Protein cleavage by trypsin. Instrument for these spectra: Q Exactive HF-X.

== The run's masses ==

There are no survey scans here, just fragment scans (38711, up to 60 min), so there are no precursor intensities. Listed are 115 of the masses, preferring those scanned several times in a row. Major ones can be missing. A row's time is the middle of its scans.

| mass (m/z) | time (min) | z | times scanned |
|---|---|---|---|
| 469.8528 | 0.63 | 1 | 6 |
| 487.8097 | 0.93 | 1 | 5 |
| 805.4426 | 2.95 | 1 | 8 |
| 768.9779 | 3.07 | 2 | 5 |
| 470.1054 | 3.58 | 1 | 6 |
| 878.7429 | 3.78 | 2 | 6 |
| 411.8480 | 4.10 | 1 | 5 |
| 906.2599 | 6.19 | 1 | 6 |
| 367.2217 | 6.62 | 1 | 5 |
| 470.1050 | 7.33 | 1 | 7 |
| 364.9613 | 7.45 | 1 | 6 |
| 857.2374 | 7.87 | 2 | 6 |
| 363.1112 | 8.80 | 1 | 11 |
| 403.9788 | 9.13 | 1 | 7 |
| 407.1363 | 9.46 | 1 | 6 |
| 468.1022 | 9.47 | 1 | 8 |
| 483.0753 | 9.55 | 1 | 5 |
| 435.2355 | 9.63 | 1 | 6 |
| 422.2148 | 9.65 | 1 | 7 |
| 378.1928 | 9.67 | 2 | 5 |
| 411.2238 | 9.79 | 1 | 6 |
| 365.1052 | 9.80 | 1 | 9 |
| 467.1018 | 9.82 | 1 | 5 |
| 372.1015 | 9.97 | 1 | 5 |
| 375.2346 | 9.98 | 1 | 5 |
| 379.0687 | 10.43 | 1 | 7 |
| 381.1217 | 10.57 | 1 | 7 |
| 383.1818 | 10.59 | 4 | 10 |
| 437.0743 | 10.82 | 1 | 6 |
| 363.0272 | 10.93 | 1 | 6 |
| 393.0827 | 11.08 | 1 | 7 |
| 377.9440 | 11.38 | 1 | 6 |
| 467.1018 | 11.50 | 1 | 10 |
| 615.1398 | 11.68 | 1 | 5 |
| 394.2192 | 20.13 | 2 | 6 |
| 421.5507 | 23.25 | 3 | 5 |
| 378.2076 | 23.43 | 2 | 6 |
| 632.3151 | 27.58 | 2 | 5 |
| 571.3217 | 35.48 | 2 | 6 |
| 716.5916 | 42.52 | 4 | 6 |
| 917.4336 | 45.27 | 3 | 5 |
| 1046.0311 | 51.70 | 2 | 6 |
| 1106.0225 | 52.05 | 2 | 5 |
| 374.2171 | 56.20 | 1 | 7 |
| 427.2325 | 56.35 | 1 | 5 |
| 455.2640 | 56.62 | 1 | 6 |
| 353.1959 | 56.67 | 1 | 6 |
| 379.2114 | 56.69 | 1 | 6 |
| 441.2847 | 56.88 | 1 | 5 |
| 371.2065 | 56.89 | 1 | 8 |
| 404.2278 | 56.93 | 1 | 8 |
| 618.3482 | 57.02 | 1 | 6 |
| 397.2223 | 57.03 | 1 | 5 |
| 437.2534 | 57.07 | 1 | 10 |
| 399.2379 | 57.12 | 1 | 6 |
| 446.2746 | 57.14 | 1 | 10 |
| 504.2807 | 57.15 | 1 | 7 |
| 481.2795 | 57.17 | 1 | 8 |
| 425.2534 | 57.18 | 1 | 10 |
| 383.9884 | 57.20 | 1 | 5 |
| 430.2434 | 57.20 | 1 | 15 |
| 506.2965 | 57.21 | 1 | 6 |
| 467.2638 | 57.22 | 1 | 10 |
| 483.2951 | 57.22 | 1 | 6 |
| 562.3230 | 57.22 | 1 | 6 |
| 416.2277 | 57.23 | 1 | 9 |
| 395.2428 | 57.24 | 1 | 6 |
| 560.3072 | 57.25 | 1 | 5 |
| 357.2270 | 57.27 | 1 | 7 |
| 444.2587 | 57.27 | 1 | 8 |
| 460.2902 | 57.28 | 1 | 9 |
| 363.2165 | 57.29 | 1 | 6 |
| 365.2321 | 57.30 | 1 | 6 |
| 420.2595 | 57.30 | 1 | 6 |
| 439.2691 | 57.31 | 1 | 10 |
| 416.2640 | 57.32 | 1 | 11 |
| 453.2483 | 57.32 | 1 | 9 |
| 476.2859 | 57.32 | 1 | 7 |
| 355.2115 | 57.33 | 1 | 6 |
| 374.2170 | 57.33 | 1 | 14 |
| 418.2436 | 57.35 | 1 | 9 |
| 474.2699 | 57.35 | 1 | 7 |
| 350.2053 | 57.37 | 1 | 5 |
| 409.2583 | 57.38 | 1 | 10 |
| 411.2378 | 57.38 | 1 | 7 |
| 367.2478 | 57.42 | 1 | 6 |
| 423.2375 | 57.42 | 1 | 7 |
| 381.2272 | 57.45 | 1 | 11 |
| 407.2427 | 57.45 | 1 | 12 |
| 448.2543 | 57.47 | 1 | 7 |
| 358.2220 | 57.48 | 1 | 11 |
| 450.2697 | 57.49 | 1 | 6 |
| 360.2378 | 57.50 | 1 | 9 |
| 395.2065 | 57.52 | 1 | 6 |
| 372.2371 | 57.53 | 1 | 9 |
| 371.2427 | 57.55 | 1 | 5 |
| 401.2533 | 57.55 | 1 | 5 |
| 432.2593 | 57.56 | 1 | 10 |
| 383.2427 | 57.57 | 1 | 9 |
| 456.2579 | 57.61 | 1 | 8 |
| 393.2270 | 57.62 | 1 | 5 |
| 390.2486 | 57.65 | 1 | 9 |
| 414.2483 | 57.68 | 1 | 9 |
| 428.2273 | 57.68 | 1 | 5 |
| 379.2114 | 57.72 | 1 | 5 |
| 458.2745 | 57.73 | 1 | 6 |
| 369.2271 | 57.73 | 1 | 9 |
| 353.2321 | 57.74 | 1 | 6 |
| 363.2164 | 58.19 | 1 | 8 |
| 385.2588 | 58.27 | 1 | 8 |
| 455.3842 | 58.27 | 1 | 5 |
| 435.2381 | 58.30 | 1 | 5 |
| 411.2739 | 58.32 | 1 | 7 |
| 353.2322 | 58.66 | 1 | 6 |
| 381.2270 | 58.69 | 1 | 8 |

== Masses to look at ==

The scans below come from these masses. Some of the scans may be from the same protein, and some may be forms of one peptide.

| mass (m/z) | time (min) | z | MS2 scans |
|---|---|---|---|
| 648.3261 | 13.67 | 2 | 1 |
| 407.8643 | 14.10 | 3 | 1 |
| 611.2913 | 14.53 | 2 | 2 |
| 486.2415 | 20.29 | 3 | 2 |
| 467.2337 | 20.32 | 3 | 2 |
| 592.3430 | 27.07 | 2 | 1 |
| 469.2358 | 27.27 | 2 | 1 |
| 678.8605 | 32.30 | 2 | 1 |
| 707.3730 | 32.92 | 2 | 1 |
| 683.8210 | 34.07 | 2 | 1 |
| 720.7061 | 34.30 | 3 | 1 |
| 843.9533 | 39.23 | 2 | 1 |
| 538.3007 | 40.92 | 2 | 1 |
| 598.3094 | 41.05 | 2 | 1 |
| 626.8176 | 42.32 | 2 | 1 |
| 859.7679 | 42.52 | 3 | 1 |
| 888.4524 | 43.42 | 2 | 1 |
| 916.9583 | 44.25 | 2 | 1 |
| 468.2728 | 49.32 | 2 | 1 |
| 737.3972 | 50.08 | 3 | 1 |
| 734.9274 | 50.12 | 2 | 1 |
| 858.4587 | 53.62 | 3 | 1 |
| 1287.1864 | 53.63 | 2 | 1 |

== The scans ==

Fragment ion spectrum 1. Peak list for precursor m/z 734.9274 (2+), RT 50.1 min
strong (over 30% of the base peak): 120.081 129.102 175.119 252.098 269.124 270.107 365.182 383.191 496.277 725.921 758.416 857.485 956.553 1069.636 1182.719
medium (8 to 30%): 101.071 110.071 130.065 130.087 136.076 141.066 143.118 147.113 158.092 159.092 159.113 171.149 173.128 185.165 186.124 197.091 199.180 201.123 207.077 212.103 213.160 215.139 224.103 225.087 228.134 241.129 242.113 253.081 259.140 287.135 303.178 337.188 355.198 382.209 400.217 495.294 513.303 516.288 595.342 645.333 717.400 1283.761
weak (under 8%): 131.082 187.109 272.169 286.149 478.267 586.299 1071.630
Peak labels: 175.119 is y1, 303.178 is y2, 516.288 is y4, 645.333 is y5, 758.416 is y6, 857.485 is y7, 956.553 is y8, 1069.636 is y9, 1182.719 is y10, 1283.761 is y11, 287.135 is b2, 400.217 is b3, 513.303 is b4, 286.149 is y2-NH3, 269.124 is b2-H2O, 270.107 is b2-NH3, 382.209 is b3-H2O, 383.191 is b3-NH3, 495.294 is b4-H2O, 496.277 is b4-NH3, 595.342 is b5-NH3, 158.092 is a1, 259.140 is a2, 725.921 is p-H2O++, 185.165 is internal-IV-CO, 213.160 is internal-IV, 215.139 is internal-TI, 228.134 is internal-VQ, 101.071 is Q immonium
Proposed peptide: [Carbamidomethyl]-QTIIVVLENVQR (confidence 40%); else none of these (confidence 60%)

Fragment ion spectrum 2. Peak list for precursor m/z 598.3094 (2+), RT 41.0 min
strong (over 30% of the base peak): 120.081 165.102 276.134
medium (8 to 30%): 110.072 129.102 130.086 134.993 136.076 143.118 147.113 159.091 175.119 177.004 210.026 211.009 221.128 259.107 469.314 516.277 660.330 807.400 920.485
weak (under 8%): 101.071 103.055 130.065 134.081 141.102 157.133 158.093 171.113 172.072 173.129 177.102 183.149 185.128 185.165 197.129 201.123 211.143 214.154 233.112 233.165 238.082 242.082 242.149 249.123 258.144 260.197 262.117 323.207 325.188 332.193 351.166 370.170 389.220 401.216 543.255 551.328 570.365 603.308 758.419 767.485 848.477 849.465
Peak labels: 147.113 is y1, 332.193 is y3, 516.277 is y5, 603.308 is y6, 660.330 is y7, 807.400 is y8, 920.485 is y9, 276.134 is b2, 389.220 is b3, 129.102 is y1-H2O, 130.086 is y1-NH3, 258.144 is y2-NH3, 401.216 is y4-H2O, 259.107 is b2-NH3, 214.154 is internal-QL-CO, 242.149 is internal-QL, 370.170 is internal-PSGQ, 101.071 is Q immonium, 120.081 is F immonium
Proposed peptide: FQLFGSPSGQK (confidence 99%)

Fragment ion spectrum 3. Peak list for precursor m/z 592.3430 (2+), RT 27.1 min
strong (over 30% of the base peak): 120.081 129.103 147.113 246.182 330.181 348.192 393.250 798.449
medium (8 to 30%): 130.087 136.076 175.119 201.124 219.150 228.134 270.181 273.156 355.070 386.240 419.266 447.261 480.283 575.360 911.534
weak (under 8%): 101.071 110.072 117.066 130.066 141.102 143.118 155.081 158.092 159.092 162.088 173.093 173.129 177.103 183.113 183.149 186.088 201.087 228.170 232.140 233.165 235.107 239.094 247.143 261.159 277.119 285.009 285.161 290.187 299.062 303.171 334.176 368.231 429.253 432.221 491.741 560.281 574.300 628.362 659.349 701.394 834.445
Peak labels: 175.119 is y1, 232.140 is y2, 432.221 is y4, 701.394 is y7, 798.449 is y8, 911.534 is y9, 273.156 is b2, 386.240 is b3, 158.092 is y1-NH3, 447.261 is y9-H2O++, 368.231 is b3-H2O
Proposed peptide: SK[Carbamidomethyl]LPGIVAEGR (confidence 45%); else [Carbamidomethyl]-SKLPGIVAEGR (confidence 20%); else none of these (confidence 35%)

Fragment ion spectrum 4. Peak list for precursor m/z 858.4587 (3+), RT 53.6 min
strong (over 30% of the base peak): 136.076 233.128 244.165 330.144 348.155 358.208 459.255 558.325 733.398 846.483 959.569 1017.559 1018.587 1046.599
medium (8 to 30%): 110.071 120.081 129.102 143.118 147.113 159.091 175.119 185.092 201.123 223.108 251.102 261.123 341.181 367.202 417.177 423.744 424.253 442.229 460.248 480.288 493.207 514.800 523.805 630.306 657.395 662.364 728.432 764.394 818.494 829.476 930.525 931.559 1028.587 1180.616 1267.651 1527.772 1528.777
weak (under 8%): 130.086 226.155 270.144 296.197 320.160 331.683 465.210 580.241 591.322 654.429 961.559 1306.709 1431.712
Peak labels: 147.113 is y1, 244.165 is y2, 358.208 is y3, 459.255 is y4, 558.325 is y5, 657.395 is y6, 728.432 is y7, 829.476 is y8, 930.525 is y9, 1017.559 is y10, 1180.616 is y11, 1267.651 is y12, 1527.772 is y14, 764.394 is y14++, 591.322 is b4, 662.364 is b5, 331.683 is b5++, 733.398 is b6, 367.202 is b6++, 846.483 is b7, 423.744 is b7++, 959.569 is b8, 480.288 is b8++, 1046.599 is b9, 523.805 is b9++, 1306.709 is b11, 129.102 is y1-H2O, 130.086 is y1-NH3, 226.155 is y2-H2O, 341.181 is y3-NH3, 442.229 is y4-NH3, 1028.587 is b9-H2O, 514.800 is b9-H2O++, 185.092 is internal-SP, 201.123 is internal-LS, 223.108 is internal-YS-CO, 233.128 is internal-PY-CO, 251.102 is internal-YS, 261.123 is internal-PY, 330.144 is internal-SPY-H2O, 348.155 is internal-SPY, 136.076 is Y immonium, 1528.777 is y14 isotope
Proposed peptide: [Carbamidomethyl]-RYTIAALLSPYSYSTTAVVTNPK (confidence 65%); else none of these (confidence 35%)

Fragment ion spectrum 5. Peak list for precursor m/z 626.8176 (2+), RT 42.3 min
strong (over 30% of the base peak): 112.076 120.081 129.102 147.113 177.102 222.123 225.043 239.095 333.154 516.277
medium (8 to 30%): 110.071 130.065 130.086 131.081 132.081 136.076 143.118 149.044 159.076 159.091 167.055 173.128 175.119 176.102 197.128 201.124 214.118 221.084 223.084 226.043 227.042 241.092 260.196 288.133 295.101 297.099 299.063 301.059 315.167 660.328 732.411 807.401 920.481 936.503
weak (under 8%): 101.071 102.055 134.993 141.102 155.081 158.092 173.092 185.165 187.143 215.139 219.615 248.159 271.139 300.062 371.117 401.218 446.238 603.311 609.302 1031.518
Compared with scan 2, this peptide measures about 57.02 Da heavier. The peaks in common include that scan's y1, y5, y6, y7, y8 and y9. Moved by the same mass: that scan's b2 to 333.154, b3 to 446.238.
Peak labels: 147.113 is y1, 516.277 is y5, 603.311 is y6, 660.328 is y7, 807.401 is y8, 920.481 is y9, 333.154 is b2, 446.238 is b3, 129.102 is y1-H2O, 130.086 is y1-NH3, 315.167 is y3-NH3, 401.218 is y4-H2O, 1031.518 is y10-NH3, 177.102 is a1, 101.071 is Q immonium, 120.081 is F immonium
Proposed peptide: [Carbamidomethyl]-FQLFGSPSGQK (confidence 75%); else none of these (confidence 25%)

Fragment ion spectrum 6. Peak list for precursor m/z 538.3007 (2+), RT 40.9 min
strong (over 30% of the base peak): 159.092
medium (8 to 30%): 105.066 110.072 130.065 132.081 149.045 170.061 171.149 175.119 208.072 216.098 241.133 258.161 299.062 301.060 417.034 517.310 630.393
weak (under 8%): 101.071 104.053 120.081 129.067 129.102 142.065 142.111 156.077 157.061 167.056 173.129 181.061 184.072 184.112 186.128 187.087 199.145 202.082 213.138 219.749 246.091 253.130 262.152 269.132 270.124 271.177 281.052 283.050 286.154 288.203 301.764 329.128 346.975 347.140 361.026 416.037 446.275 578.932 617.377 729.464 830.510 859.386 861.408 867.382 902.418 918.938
Peak labels: 175.119 is y1, 262.152 is y2, 446.275 is y4, 517.310 is y5, 630.393 is y6, 729.464 is y7, 830.510 is y8, 246.091 is b2, 347.140 is b3, 329.128 is b3-H2O, 104.053 is M immonium
Proposed peptide: MNTVIAALSR (confidence 90%)

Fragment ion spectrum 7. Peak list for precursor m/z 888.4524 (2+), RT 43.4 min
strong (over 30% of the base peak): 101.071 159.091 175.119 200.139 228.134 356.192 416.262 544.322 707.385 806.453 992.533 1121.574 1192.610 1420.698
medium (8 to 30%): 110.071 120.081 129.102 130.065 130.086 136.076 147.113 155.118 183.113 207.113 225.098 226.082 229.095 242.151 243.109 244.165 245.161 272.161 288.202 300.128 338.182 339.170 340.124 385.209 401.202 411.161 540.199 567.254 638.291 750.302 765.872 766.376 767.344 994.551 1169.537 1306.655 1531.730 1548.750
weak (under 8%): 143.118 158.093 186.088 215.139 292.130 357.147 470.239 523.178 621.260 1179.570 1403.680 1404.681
Peak labels: 175.119 is y1, 288.202 is y2, 416.262 is y4, 544.322 is y5, 707.385 is y6, 806.453 is y7, 992.533 is y8, 1121.574 is y9, 1192.610 is y10, 1306.655 is y11, 1420.698 is y12, 1548.750 is y13, 228.134 is b2, 356.192 is b3, 470.239 is b4, 158.093 is y1-NH3, 1403.680 is y12-NH3, 1531.730 is y13-NH3, 765.872 is y13-H2O++, 338.182 is b3-H2O, 339.170 is b3-NH3, 567.254 is b5-NH3, 638.291 is b6-NH3, 200.139 is a2, 186.088 is internal-NA, 229.095 is internal-NN, 242.151 is internal-LQ, 243.109 is internal-QN, 292.130 is internal-YQ, 300.128 is internal-NNA, 101.071 is Q immonium, 136.076 is Y immonium, 159.091 is W immonium, 766.376 is y13-H2O++ isotope, 1404.681 is y12-NH3 isotope
Proposed peptide: NLQNNAEWVYQGAIR (confidence 90%)

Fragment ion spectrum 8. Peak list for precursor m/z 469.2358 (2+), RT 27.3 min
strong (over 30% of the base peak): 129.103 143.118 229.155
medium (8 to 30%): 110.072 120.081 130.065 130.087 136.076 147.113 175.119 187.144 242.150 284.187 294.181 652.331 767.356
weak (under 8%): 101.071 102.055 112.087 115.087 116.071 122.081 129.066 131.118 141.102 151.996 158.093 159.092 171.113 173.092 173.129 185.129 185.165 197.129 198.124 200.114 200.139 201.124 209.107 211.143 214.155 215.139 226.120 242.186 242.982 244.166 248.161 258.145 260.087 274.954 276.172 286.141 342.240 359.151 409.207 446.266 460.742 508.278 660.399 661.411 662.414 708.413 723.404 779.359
Peak labels: 147.113 is y1, 294.181 is y2, 409.207 is y3, 508.278 is y4, 652.331 is y6, 767.356 is y7, 171.113 is b1, 286.141 is b2, 129.103 is y1-H2O, 130.087 is y1-NH3, 276.172 is y2-H2O, 143.118 is a1, 258.145 is a2, 260.087 is internal-DGS, 120.081 is F immonium
Proposed peptide: [Carbamidomethyl]-LDGSVDFK (confidence 90%)

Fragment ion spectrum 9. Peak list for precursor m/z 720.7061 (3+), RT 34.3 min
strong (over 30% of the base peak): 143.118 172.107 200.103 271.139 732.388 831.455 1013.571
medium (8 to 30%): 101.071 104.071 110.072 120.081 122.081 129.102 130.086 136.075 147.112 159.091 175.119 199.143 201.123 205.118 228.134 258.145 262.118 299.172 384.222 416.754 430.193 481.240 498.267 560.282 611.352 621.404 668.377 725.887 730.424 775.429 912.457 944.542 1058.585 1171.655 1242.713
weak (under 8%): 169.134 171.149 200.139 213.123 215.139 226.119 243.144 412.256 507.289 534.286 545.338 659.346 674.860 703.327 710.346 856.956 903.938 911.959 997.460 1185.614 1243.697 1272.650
Peak labels: 175.119 is y1, 668.377 is y12++, 725.887 is y13++, 775.429 is y14++, 856.956 is y15++, 262.118 is b2, 110.072 is H immonium, 120.081 is F immonium, 136.075 is Y immonium, 159.091 is W immonium
Proposed peptide: FNWYVDGVEVHNAKTKPR (confidence 90%)

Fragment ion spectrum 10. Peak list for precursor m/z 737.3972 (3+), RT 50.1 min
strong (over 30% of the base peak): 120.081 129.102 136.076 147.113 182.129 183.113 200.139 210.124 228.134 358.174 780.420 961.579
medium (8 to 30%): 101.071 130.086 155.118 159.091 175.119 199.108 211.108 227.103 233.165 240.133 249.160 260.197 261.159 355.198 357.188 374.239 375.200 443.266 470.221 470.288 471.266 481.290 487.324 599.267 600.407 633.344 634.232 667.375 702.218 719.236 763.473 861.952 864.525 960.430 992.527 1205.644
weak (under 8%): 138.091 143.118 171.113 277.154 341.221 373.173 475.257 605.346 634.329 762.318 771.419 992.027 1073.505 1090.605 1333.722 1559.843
Peak labels: 147.113 is y1, 260.197 is y2, 374.239 is y3, 487.324 is y4, 600.407 is y5, 763.473 is y6, 864.525 is y7, 961.579 is y8, 481.290 is y8++, 1090.605 is y9, 1205.644 is y10, 1333.722 is y11, 667.375 is y11++, 1559.843 is y13, 780.420 is y13++, 861.952 is y14++, 992.027 is y16++, 228.134 is b2, 375.200 is b3, 129.102 is y1-H2O, 130.086 is y1-NH3, 771.419 is y13-H2O++, 210.124 is b2-H2O, 211.108 is b2-NH3, 357.188 is b3-H2O, 358.174 is b3-NH3, 471.266 is b4-NH3, 633.344 is b5-H2O, 634.329 is b5-NH3, 101.071 is a1, 200.139 is a2, 171.113 is internal-PT-CO, 199.108 is internal-PT, 227.103 is internal-PE, 233.165 is internal-FL-CO, 249.160 is internal-LY-CO, 261.159 is internal-FL, 277.154 is internal-LY, 355.198 is internal-PEK, 373.173 is internal-EKD, 470.221 is internal-PEKD, 475.257 is internal-PTYI, 599.267 is internal-PEKDE, 120.081 is F immonium, 136.076 is Y immonium, 992.527 is y16++ isotope
Proposed peptide: QVFLYPEKDEPTYILNIK (confidence 99%)

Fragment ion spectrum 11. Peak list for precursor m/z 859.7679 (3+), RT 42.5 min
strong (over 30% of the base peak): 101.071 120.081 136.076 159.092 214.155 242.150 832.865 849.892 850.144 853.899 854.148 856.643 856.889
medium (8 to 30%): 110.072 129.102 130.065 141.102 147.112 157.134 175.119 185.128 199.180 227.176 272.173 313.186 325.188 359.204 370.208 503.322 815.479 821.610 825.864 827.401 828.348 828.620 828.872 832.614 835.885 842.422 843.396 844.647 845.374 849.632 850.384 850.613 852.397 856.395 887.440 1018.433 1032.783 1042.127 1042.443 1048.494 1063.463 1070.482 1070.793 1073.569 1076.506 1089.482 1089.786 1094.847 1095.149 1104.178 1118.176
Peak labels: 147.112 is y1, 503.322 is y5, 1073.569 is y10, 887.440 is y16++, 1076.506 is y19++, 185.128 is b2, 313.186 is b3, 129.102 is y1-H2O, 849.892 is b15-NH3++, 157.134 is a2, 101.071 is Q immonium, 136.076 is Y immonium
Proposed peptide: AIQLTYNPDESSK[Carbamidomethyl]PNMIDAATLK (confidence 15%); else AIQLTYNPDE[Carbamidomethyl]SSKPNMIDAATLK (confidence 15%); else AIQLTYNPD[Carbamidomethyl]ESSKPNMIDAATLK (confidence 5%); else none of these (confidence 65%)

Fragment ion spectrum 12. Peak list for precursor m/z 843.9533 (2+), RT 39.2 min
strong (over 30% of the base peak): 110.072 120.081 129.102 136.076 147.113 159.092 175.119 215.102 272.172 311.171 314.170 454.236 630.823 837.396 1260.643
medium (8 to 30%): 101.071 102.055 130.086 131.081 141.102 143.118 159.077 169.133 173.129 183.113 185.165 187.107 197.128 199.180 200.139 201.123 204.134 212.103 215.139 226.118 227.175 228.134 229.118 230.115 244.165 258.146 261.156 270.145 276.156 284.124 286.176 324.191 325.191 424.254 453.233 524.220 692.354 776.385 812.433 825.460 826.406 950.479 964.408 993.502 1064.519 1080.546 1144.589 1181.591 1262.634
Peak labels: 175.119 is y1, 837.396 is y7, 950.479 is y8, 1064.519 is y9, 1260.643 is y11, 630.823 is y11++, 215.102 is b2, 314.170 is b3, 187.107 is a2, 286.176 is a3, 284.124 is internal-PGE, 311.171 is internal-PVN, 424.254 is internal-IPVN, 101.071 is Q immonium, 102.055 is E immonium, 110.072 is H immonium
Proposed peptide: VDVIPVNLPGEH[Carbamidomethyl]GQR (confidence 55%); else VDVIPVNLPGE[Carbamidomethyl]HGQR (confidence 15%); else none of these (confidence 30%)

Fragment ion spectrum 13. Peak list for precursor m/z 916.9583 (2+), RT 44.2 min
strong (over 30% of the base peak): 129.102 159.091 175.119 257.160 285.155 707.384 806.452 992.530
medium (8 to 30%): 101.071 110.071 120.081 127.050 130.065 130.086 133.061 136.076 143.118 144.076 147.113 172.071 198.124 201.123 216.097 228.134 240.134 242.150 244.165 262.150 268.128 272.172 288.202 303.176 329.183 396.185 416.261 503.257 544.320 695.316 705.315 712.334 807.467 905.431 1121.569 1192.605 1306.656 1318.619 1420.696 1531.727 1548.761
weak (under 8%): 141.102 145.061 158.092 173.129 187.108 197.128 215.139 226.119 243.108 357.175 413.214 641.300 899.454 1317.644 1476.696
Against scan 7, the neutral mass is about 57.01 Da heavier. Recurring here: scan 7's y6, y7, y8, y9, y10, y11, y12 and y13. Moved by the same mass: that scan's b3 to 413.214.
Peak labels: 175.119 is y1, 288.202 is y2, 416.261 is y4, 544.320 is y5, 707.384 is y6, 806.452 is y7, 992.530 is y8, 1121.569 is y9, 1192.605 is y10, 1306.656 is y11, 1420.696 is y12, 1548.761 is y13, 172.071 is b1, 285.155 is b2, 413.214 is b3, 641.300 is b5, 712.334 is b6, 158.092 is y1-NH3, 1531.727 is y13-NH3, 268.128 is b2-NH3, 396.185 is b3-NH3, 695.316 is b6-NH3, 144.076 is a1, 257.160 is a2, 242.150 is internal-LQ, 243.108 is internal-QN, 101.071 is Q immonium, 136.076 is Y immonium, 159.091 is W immonium
Proposed peptide: [Carbamidomethyl]-NLQNNAEWVYQGAIR (confidence 80%); else none of these (confidence 20%)

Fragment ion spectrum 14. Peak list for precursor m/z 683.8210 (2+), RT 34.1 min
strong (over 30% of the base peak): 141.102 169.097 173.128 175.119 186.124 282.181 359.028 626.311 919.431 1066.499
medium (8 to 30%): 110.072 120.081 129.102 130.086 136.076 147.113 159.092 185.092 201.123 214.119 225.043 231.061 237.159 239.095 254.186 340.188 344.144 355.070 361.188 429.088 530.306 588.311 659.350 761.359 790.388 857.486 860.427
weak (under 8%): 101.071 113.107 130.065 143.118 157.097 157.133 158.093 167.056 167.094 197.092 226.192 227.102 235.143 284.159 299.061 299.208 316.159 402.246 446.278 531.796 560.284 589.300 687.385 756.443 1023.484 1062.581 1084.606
Peak labels: 147.113 is y1, 761.359 is y6, 860.427 is y7, 1023.484 is y8, 231.061 is b2, 344.144 is b3, 129.102 is y1-H2O, 130.086 is y1-NH3, 110.072 is H immonium, 120.081 is F immonium, 136.076 is Y immonium
Proposed peptide: DDLYVSDAFH[Carbamidomethyl]K (confidence 60%); else DDLYVSD[Carbamidomethyl]AFHK (confidence 10%); else none of these (confidence 30%)

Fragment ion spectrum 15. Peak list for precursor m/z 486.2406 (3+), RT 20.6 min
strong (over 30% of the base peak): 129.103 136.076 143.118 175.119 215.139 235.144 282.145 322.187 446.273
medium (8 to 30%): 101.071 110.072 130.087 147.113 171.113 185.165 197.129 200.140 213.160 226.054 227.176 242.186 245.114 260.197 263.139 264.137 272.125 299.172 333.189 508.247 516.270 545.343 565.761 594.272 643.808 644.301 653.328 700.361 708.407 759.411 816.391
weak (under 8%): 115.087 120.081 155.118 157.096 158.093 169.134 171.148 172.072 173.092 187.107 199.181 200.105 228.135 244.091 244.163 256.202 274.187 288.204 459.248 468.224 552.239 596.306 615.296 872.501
Peak labels: 175.119 is y1, 322.187 is y2, 516.270 is y3, 653.328 is y4, 816.391 is y5, 508.247 is y7++, 565.761 is y8++, 594.272 is y9++, 643.808 is y10++, 171.113 is b2, 158.093 is y1-NH3, 143.118 is a2, 242.186 is a3, 272.125 is internal-VGD, 101.071 is Q immonium, 110.072 is H immonium, 120.081 is F immonium, 136.076 is Y immonium
Proposed peptide: AVVGDAQYHH[Carbamidomethyl]FR (confidence 50%); else AVVGDAQYH[Carbamidomethyl]HFR (confidence 20%); else none of these (confidence 30%)

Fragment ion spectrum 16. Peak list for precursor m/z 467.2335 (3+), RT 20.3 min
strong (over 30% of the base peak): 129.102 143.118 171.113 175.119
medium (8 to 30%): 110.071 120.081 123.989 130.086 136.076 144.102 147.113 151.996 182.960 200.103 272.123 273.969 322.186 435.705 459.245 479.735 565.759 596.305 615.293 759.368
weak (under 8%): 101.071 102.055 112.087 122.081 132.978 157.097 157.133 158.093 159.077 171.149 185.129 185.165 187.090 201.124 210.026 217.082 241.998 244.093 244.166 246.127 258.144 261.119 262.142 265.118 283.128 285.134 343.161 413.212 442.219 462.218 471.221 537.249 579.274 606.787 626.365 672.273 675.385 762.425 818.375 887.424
Peak labels: 175.119 is y1, 322.186 is y2, 459.245 is y3, 596.305 is y4, 759.368 is y5, 887.424 is y6, 479.735 is y7++, 537.249 is y8++, 565.759 is y9++, 615.293 is y10++, 171.113 is b2, 158.093 is y1-NH3, 442.219 is y3-NH3, 579.274 is y4-NH3, 435.705 is y6-NH3++, 462.218 is b9-H2O++, 143.118 is a2, 129.102 is internal-VG-CO, 157.097 is internal-VG, 200.103 is internal-AQ, 244.093 is internal-GDA, 272.123 is internal-VGD, 285.134 is internal-HF, 343.161 is internal-VGDA, 101.071 is Q immonium, 110.071 is H immonium, 112.087 is R-NH3 immonium, 120.081 is F immonium, 136.076 is Y immonium
Proposed peptide: AVVGDAQYHHFR (confidence 99%)

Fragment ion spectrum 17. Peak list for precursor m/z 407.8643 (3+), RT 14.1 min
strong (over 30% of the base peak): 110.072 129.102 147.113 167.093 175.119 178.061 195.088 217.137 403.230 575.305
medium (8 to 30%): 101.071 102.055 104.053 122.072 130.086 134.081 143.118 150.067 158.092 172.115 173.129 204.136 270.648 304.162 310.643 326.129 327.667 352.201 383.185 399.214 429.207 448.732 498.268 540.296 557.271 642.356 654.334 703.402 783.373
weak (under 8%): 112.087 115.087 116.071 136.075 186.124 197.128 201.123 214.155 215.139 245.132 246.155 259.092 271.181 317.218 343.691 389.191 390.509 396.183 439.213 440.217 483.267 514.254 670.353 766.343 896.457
Peak labels: 175.119 is y1, 304.162 is y2, 403.230 is y3, 540.296 is y4, 270.648 is y4++, 654.334 is y5, 327.667 is y5++, 783.373 is y6, 896.457 is y7, 448.732 is y7++, 514.254 is y8++, 195.088 is b2, 326.129 is b3, 439.213 is b4, 158.092 is y1-NH3, 766.343 is y6-NH3, 383.185 is y6-H2O++, 440.217 is y7-NH3++, 167.093 is a2, 217.137 is internal-ML-CO, 245.132 is internal-ML, 102.055 is E immonium, 104.053 is M immonium, 110.072 is H immonium, 112.087 is R-NH3 immonium
Proposed peptide: GHMLENHVER (confidence 99%)

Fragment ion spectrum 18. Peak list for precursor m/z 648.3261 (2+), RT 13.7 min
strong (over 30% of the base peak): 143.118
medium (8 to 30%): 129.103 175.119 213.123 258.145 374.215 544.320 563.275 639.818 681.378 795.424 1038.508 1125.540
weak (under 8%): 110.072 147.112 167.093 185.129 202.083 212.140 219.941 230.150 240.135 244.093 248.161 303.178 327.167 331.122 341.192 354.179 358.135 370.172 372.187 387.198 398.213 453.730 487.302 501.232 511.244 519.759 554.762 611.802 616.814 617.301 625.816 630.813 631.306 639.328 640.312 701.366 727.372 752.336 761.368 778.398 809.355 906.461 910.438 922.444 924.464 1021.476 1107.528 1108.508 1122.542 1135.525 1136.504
Peak labels: 175.119 is y1, 303.178 is y2, 374.215 is y3, 487.302 is y4, 544.320 is y5, 681.378 is y6, 341.192 is y6++, 795.424 is y7, 398.213 is y7++, 924.464 is y8, 1038.508 is y9, 519.759 is y9++, 1125.540 is y10, 563.275 is y10++, 258.145 is b2, 372.187 is b3, 501.232 is b4, 752.336 is b6, 809.355 is b7, 922.444 is b8, 778.398 is y7-NH3, 906.461 is y8-H2O, 453.730 is y8-H2O++, 1021.476 is y9-NH3, 511.244 is y9-NH3++, 1107.528 is y10-H2O, 1108.508 is y10-NH3, 554.762 is y10-NH3++, 240.135 is b2-H2O, 354.179 is b3-H2O, 143.118 is a1, 230.150 is a2, 639.328 is p-H2O++, 639.818 is p-NH3++, 185.129 is internal-IA, 202.083 is internal-SN, 244.093 is internal-NE, 331.122 is internal-SNE, 358.135 is internal-NEN, 110.072 is H immonium
Proposed peptide: [Carbamidomethyl]-LSNENHGIAQR (confidence 80%); else none of these (confidence 20%)

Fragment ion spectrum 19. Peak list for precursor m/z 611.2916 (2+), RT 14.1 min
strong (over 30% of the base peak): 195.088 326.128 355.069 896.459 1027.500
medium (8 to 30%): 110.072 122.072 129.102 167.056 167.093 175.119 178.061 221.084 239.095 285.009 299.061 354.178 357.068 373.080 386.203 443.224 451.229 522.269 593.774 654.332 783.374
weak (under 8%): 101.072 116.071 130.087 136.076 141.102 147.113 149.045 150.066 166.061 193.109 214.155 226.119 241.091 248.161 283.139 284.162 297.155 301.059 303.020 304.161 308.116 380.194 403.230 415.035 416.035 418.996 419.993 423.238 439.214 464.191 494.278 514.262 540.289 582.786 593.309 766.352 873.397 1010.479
Same neutral mass as scan 17, at another charge and at about the same time. Recurring here: that scan's b4, y1, y2, y3, y4, y5, y6 and y7.
Peak labels: 175.119 is y1, 304.161 is y2, 403.230 is y3, 540.289 is y4, 654.332 is y5, 783.374 is y6, 896.459 is y7, 1027.500 is y8, 582.786 is y9++, 195.088 is b2, 326.128 is b3, 439.214 is b4, 386.203 is y3-NH3, 766.352 is y6-NH3, 1010.479 is y8-NH3, 308.116 is b3-H2O, 167.093 is a2, 110.072 is H immonium
Proposed peptide: GHMLENHVER (confidence 99%)

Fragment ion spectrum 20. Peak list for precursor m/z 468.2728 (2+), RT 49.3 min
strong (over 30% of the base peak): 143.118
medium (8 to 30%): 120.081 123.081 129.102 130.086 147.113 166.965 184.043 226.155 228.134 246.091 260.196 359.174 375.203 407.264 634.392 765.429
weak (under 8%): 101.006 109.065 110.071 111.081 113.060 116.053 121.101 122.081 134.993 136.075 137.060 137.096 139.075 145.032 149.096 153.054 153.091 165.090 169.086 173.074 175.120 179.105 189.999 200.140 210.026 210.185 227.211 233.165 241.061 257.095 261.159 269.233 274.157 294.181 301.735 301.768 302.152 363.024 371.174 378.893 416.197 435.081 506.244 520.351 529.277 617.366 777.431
Peak labels: 147.113 is y1, 260.196 is y2, 407.264 is y3, 520.351 is y4, 634.392 is y5, 765.429 is y6, 302.152 is b2, 416.197 is b3, 529.277 is b4, 129.102 is y1-H2O, 130.086 is y1-NH3, 617.366 is y5-NH3, 143.118 is a1, 274.157 is a2, 200.140 is internal-NI-CO, 228.134 is internal-NI, 233.165 is internal-IF-CO, 246.091 is internal-MN, 261.159 is internal-IF, 359.174 is internal-MNI, 375.203 is internal-NIF, 506.244 is internal-MNIF, 120.081 is F immonium
Proposed peptide: [Carbamidomethyl]-LMNIFLK (confidence 85%); else none of these (confidence 15%)

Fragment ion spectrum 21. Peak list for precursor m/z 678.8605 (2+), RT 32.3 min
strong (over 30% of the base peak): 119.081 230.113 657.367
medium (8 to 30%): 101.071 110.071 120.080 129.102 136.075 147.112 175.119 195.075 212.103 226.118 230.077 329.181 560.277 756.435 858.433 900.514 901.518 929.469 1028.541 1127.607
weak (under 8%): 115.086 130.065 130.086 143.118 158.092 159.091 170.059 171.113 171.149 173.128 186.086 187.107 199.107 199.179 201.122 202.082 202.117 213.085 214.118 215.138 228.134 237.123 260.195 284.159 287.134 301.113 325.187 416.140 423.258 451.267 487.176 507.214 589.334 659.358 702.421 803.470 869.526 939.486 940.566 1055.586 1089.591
Peak labels: 147.112 is y1, 260.195 is y2, 423.258 is y3, 858.433 is y7, 929.469 is y8, 1028.541 is y9, 1127.607 is y10, 230.113 is b2, 329.181 is b3, 129.102 is y1-H2O, 130.086 is y1-NH3, 212.103 is b2-H2O, 213.085 is b2-NH3, 202.117 is a2, 143.118 is internal-VA-CO, 171.113 is internal-VA, 228.134 is internal-QV, 101.071 is Q immonium, 136.075 is Y immonium
Proposed peptide: TQVVAGTNYYIK (confidence 99%)

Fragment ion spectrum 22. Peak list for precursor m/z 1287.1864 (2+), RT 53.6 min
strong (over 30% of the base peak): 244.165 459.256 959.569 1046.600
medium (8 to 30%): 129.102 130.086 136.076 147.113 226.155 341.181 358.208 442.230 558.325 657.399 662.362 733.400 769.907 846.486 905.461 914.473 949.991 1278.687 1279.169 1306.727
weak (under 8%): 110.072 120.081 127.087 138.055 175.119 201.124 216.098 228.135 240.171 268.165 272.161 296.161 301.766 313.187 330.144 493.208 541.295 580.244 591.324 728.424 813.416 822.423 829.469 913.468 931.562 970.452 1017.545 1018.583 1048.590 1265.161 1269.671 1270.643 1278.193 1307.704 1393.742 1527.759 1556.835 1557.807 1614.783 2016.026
Peak labels: 147.113 is y1, 244.165 is y2, 358.208 is y3, 459.256 is y4, 558.325 is y5, 657.399 is y6, 728.424 is y7, 829.469 is y8, 1017.545 is y10, 1527.759 is y14, 1614.783 is y15, 591.324 is b4, 662.362 is b5, 733.400 is b6, 846.486 is b7, 959.569 is b8, 1046.600 is b9, 1306.727 is b11, 1393.742 is b12, 1556.835 is b13, 822.423 is b14++, 2016.026 is b18, 129.102 is y1-H2O, 130.086 is y1-NH3, 226.155 is y2-H2O, 341.181 is y3-NH3, 442.230 is y4-NH3, 541.295 is y5-NH3, 769.907 is b13-H2O++, 813.416 is b14-H2O++, 914.473 is b16-H2O++, 949.991 is b17-H2O++, 1278.193 is p-H2O++, 1278.687 is p-NH3++, 201.124 is internal-LS, 216.098 is internal-TN, 272.161 is internal-TAV, 136.076 is Y immonium
Proposed peptide: [Carbamidomethyl]-RYTIAALLSPYSYSTTAVVTNPK (confidence 40%); else none of these (confidence 60%)

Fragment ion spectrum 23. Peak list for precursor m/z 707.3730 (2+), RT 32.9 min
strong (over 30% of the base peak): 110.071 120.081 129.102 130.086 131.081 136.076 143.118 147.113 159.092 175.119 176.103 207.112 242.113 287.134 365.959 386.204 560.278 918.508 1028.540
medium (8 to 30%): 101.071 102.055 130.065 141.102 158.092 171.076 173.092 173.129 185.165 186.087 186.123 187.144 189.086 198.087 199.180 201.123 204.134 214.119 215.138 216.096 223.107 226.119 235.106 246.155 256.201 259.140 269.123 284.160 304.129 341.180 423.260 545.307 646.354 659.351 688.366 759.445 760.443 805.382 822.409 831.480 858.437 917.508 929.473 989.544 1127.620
Compared with scan 21, the neutral mass is about 57.03 Da heavier. Shared peaks include that scan's y1, y3, y7, y8, y9 and y10. Moved by the same mass: that scan's b2 to 287.134, b3 to 386.204.
Peak labels: 147.113 is y1, 423.260 is y3, 858.437 is y7, 929.473 is y8, 1028.540 is y9, 1127.620 is y10, 287.134 is b2, 386.204 is b3, 129.102 is y1-H2O, 130.086 is y1-NH3, 269.123 is b2-H2O, 131.081 is a1, 259.140 is a2, 101.071 is Q immonium, 136.076 is Y immonium
Proposed peptide: [Carbamidomethyl]-TQVVAGTNYYIK (confidence 70%); else none of these (confidence 30%)

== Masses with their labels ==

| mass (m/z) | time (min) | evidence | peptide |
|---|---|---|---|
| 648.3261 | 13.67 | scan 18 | [Carbamidomethyl]-LSNENHGIAQR (uncertain) |
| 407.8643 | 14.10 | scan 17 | GHMLENHVER |
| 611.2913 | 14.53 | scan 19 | GHMLENHVER |
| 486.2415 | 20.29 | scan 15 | AVVGDAQYHH[Carbamidomethyl]FR (uncertain) |
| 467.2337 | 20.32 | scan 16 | AVVGDAQYHHFR |
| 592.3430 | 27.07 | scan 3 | SK[Carbamidomethyl]LPGIVAEGR (only a guess) |
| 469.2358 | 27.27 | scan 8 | [Carbamidomethyl]-LDGSVDFK |
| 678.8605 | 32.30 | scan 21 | TQVVAGTNYYIK |
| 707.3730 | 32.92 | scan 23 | [Carbamidomethyl]-TQVVAGTNYYIK (uncertain) |
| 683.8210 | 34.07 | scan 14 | DDLYVSDAFH[Carbamidomethyl]K (uncertain) |
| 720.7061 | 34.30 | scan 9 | FNWYVDGVEVHNAKTKPR |
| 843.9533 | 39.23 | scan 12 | VDVIPVNLPGEH[Carbamidomethyl]GQR (uncertain) |
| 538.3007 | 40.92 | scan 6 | MNTVIAALSR |
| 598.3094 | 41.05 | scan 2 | FQLFGSPSGQK |
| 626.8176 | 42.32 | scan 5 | [Carbamidomethyl]-FQLFGSPSGQK (uncertain) |
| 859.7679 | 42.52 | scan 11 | AIQLTYNPDESSK[Carbamidomethyl]PNMIDAATLK (only a guess) |
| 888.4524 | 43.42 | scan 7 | NLQNNAEWVYQGAIR |
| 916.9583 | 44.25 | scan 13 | [Carbamidomethyl]-NLQNNAEWVYQGAIR (uncertain) |
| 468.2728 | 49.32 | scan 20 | [Carbamidomethyl]-LMNIFLK |
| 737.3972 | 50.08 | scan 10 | QVFLYPEKDEPTYILNIK |
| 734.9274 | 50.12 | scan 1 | [Carbamidomethyl]-QTIIVVLENVQR (only a guess) |
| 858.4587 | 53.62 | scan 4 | [Carbamidomethyl]-RYTIAALLSPYSYSTTAVVTNPK (uncertain) |
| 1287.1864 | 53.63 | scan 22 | [Carbamidomethyl]-RYTIAALLSPYSYSTTAVVTNPK (only a guess) |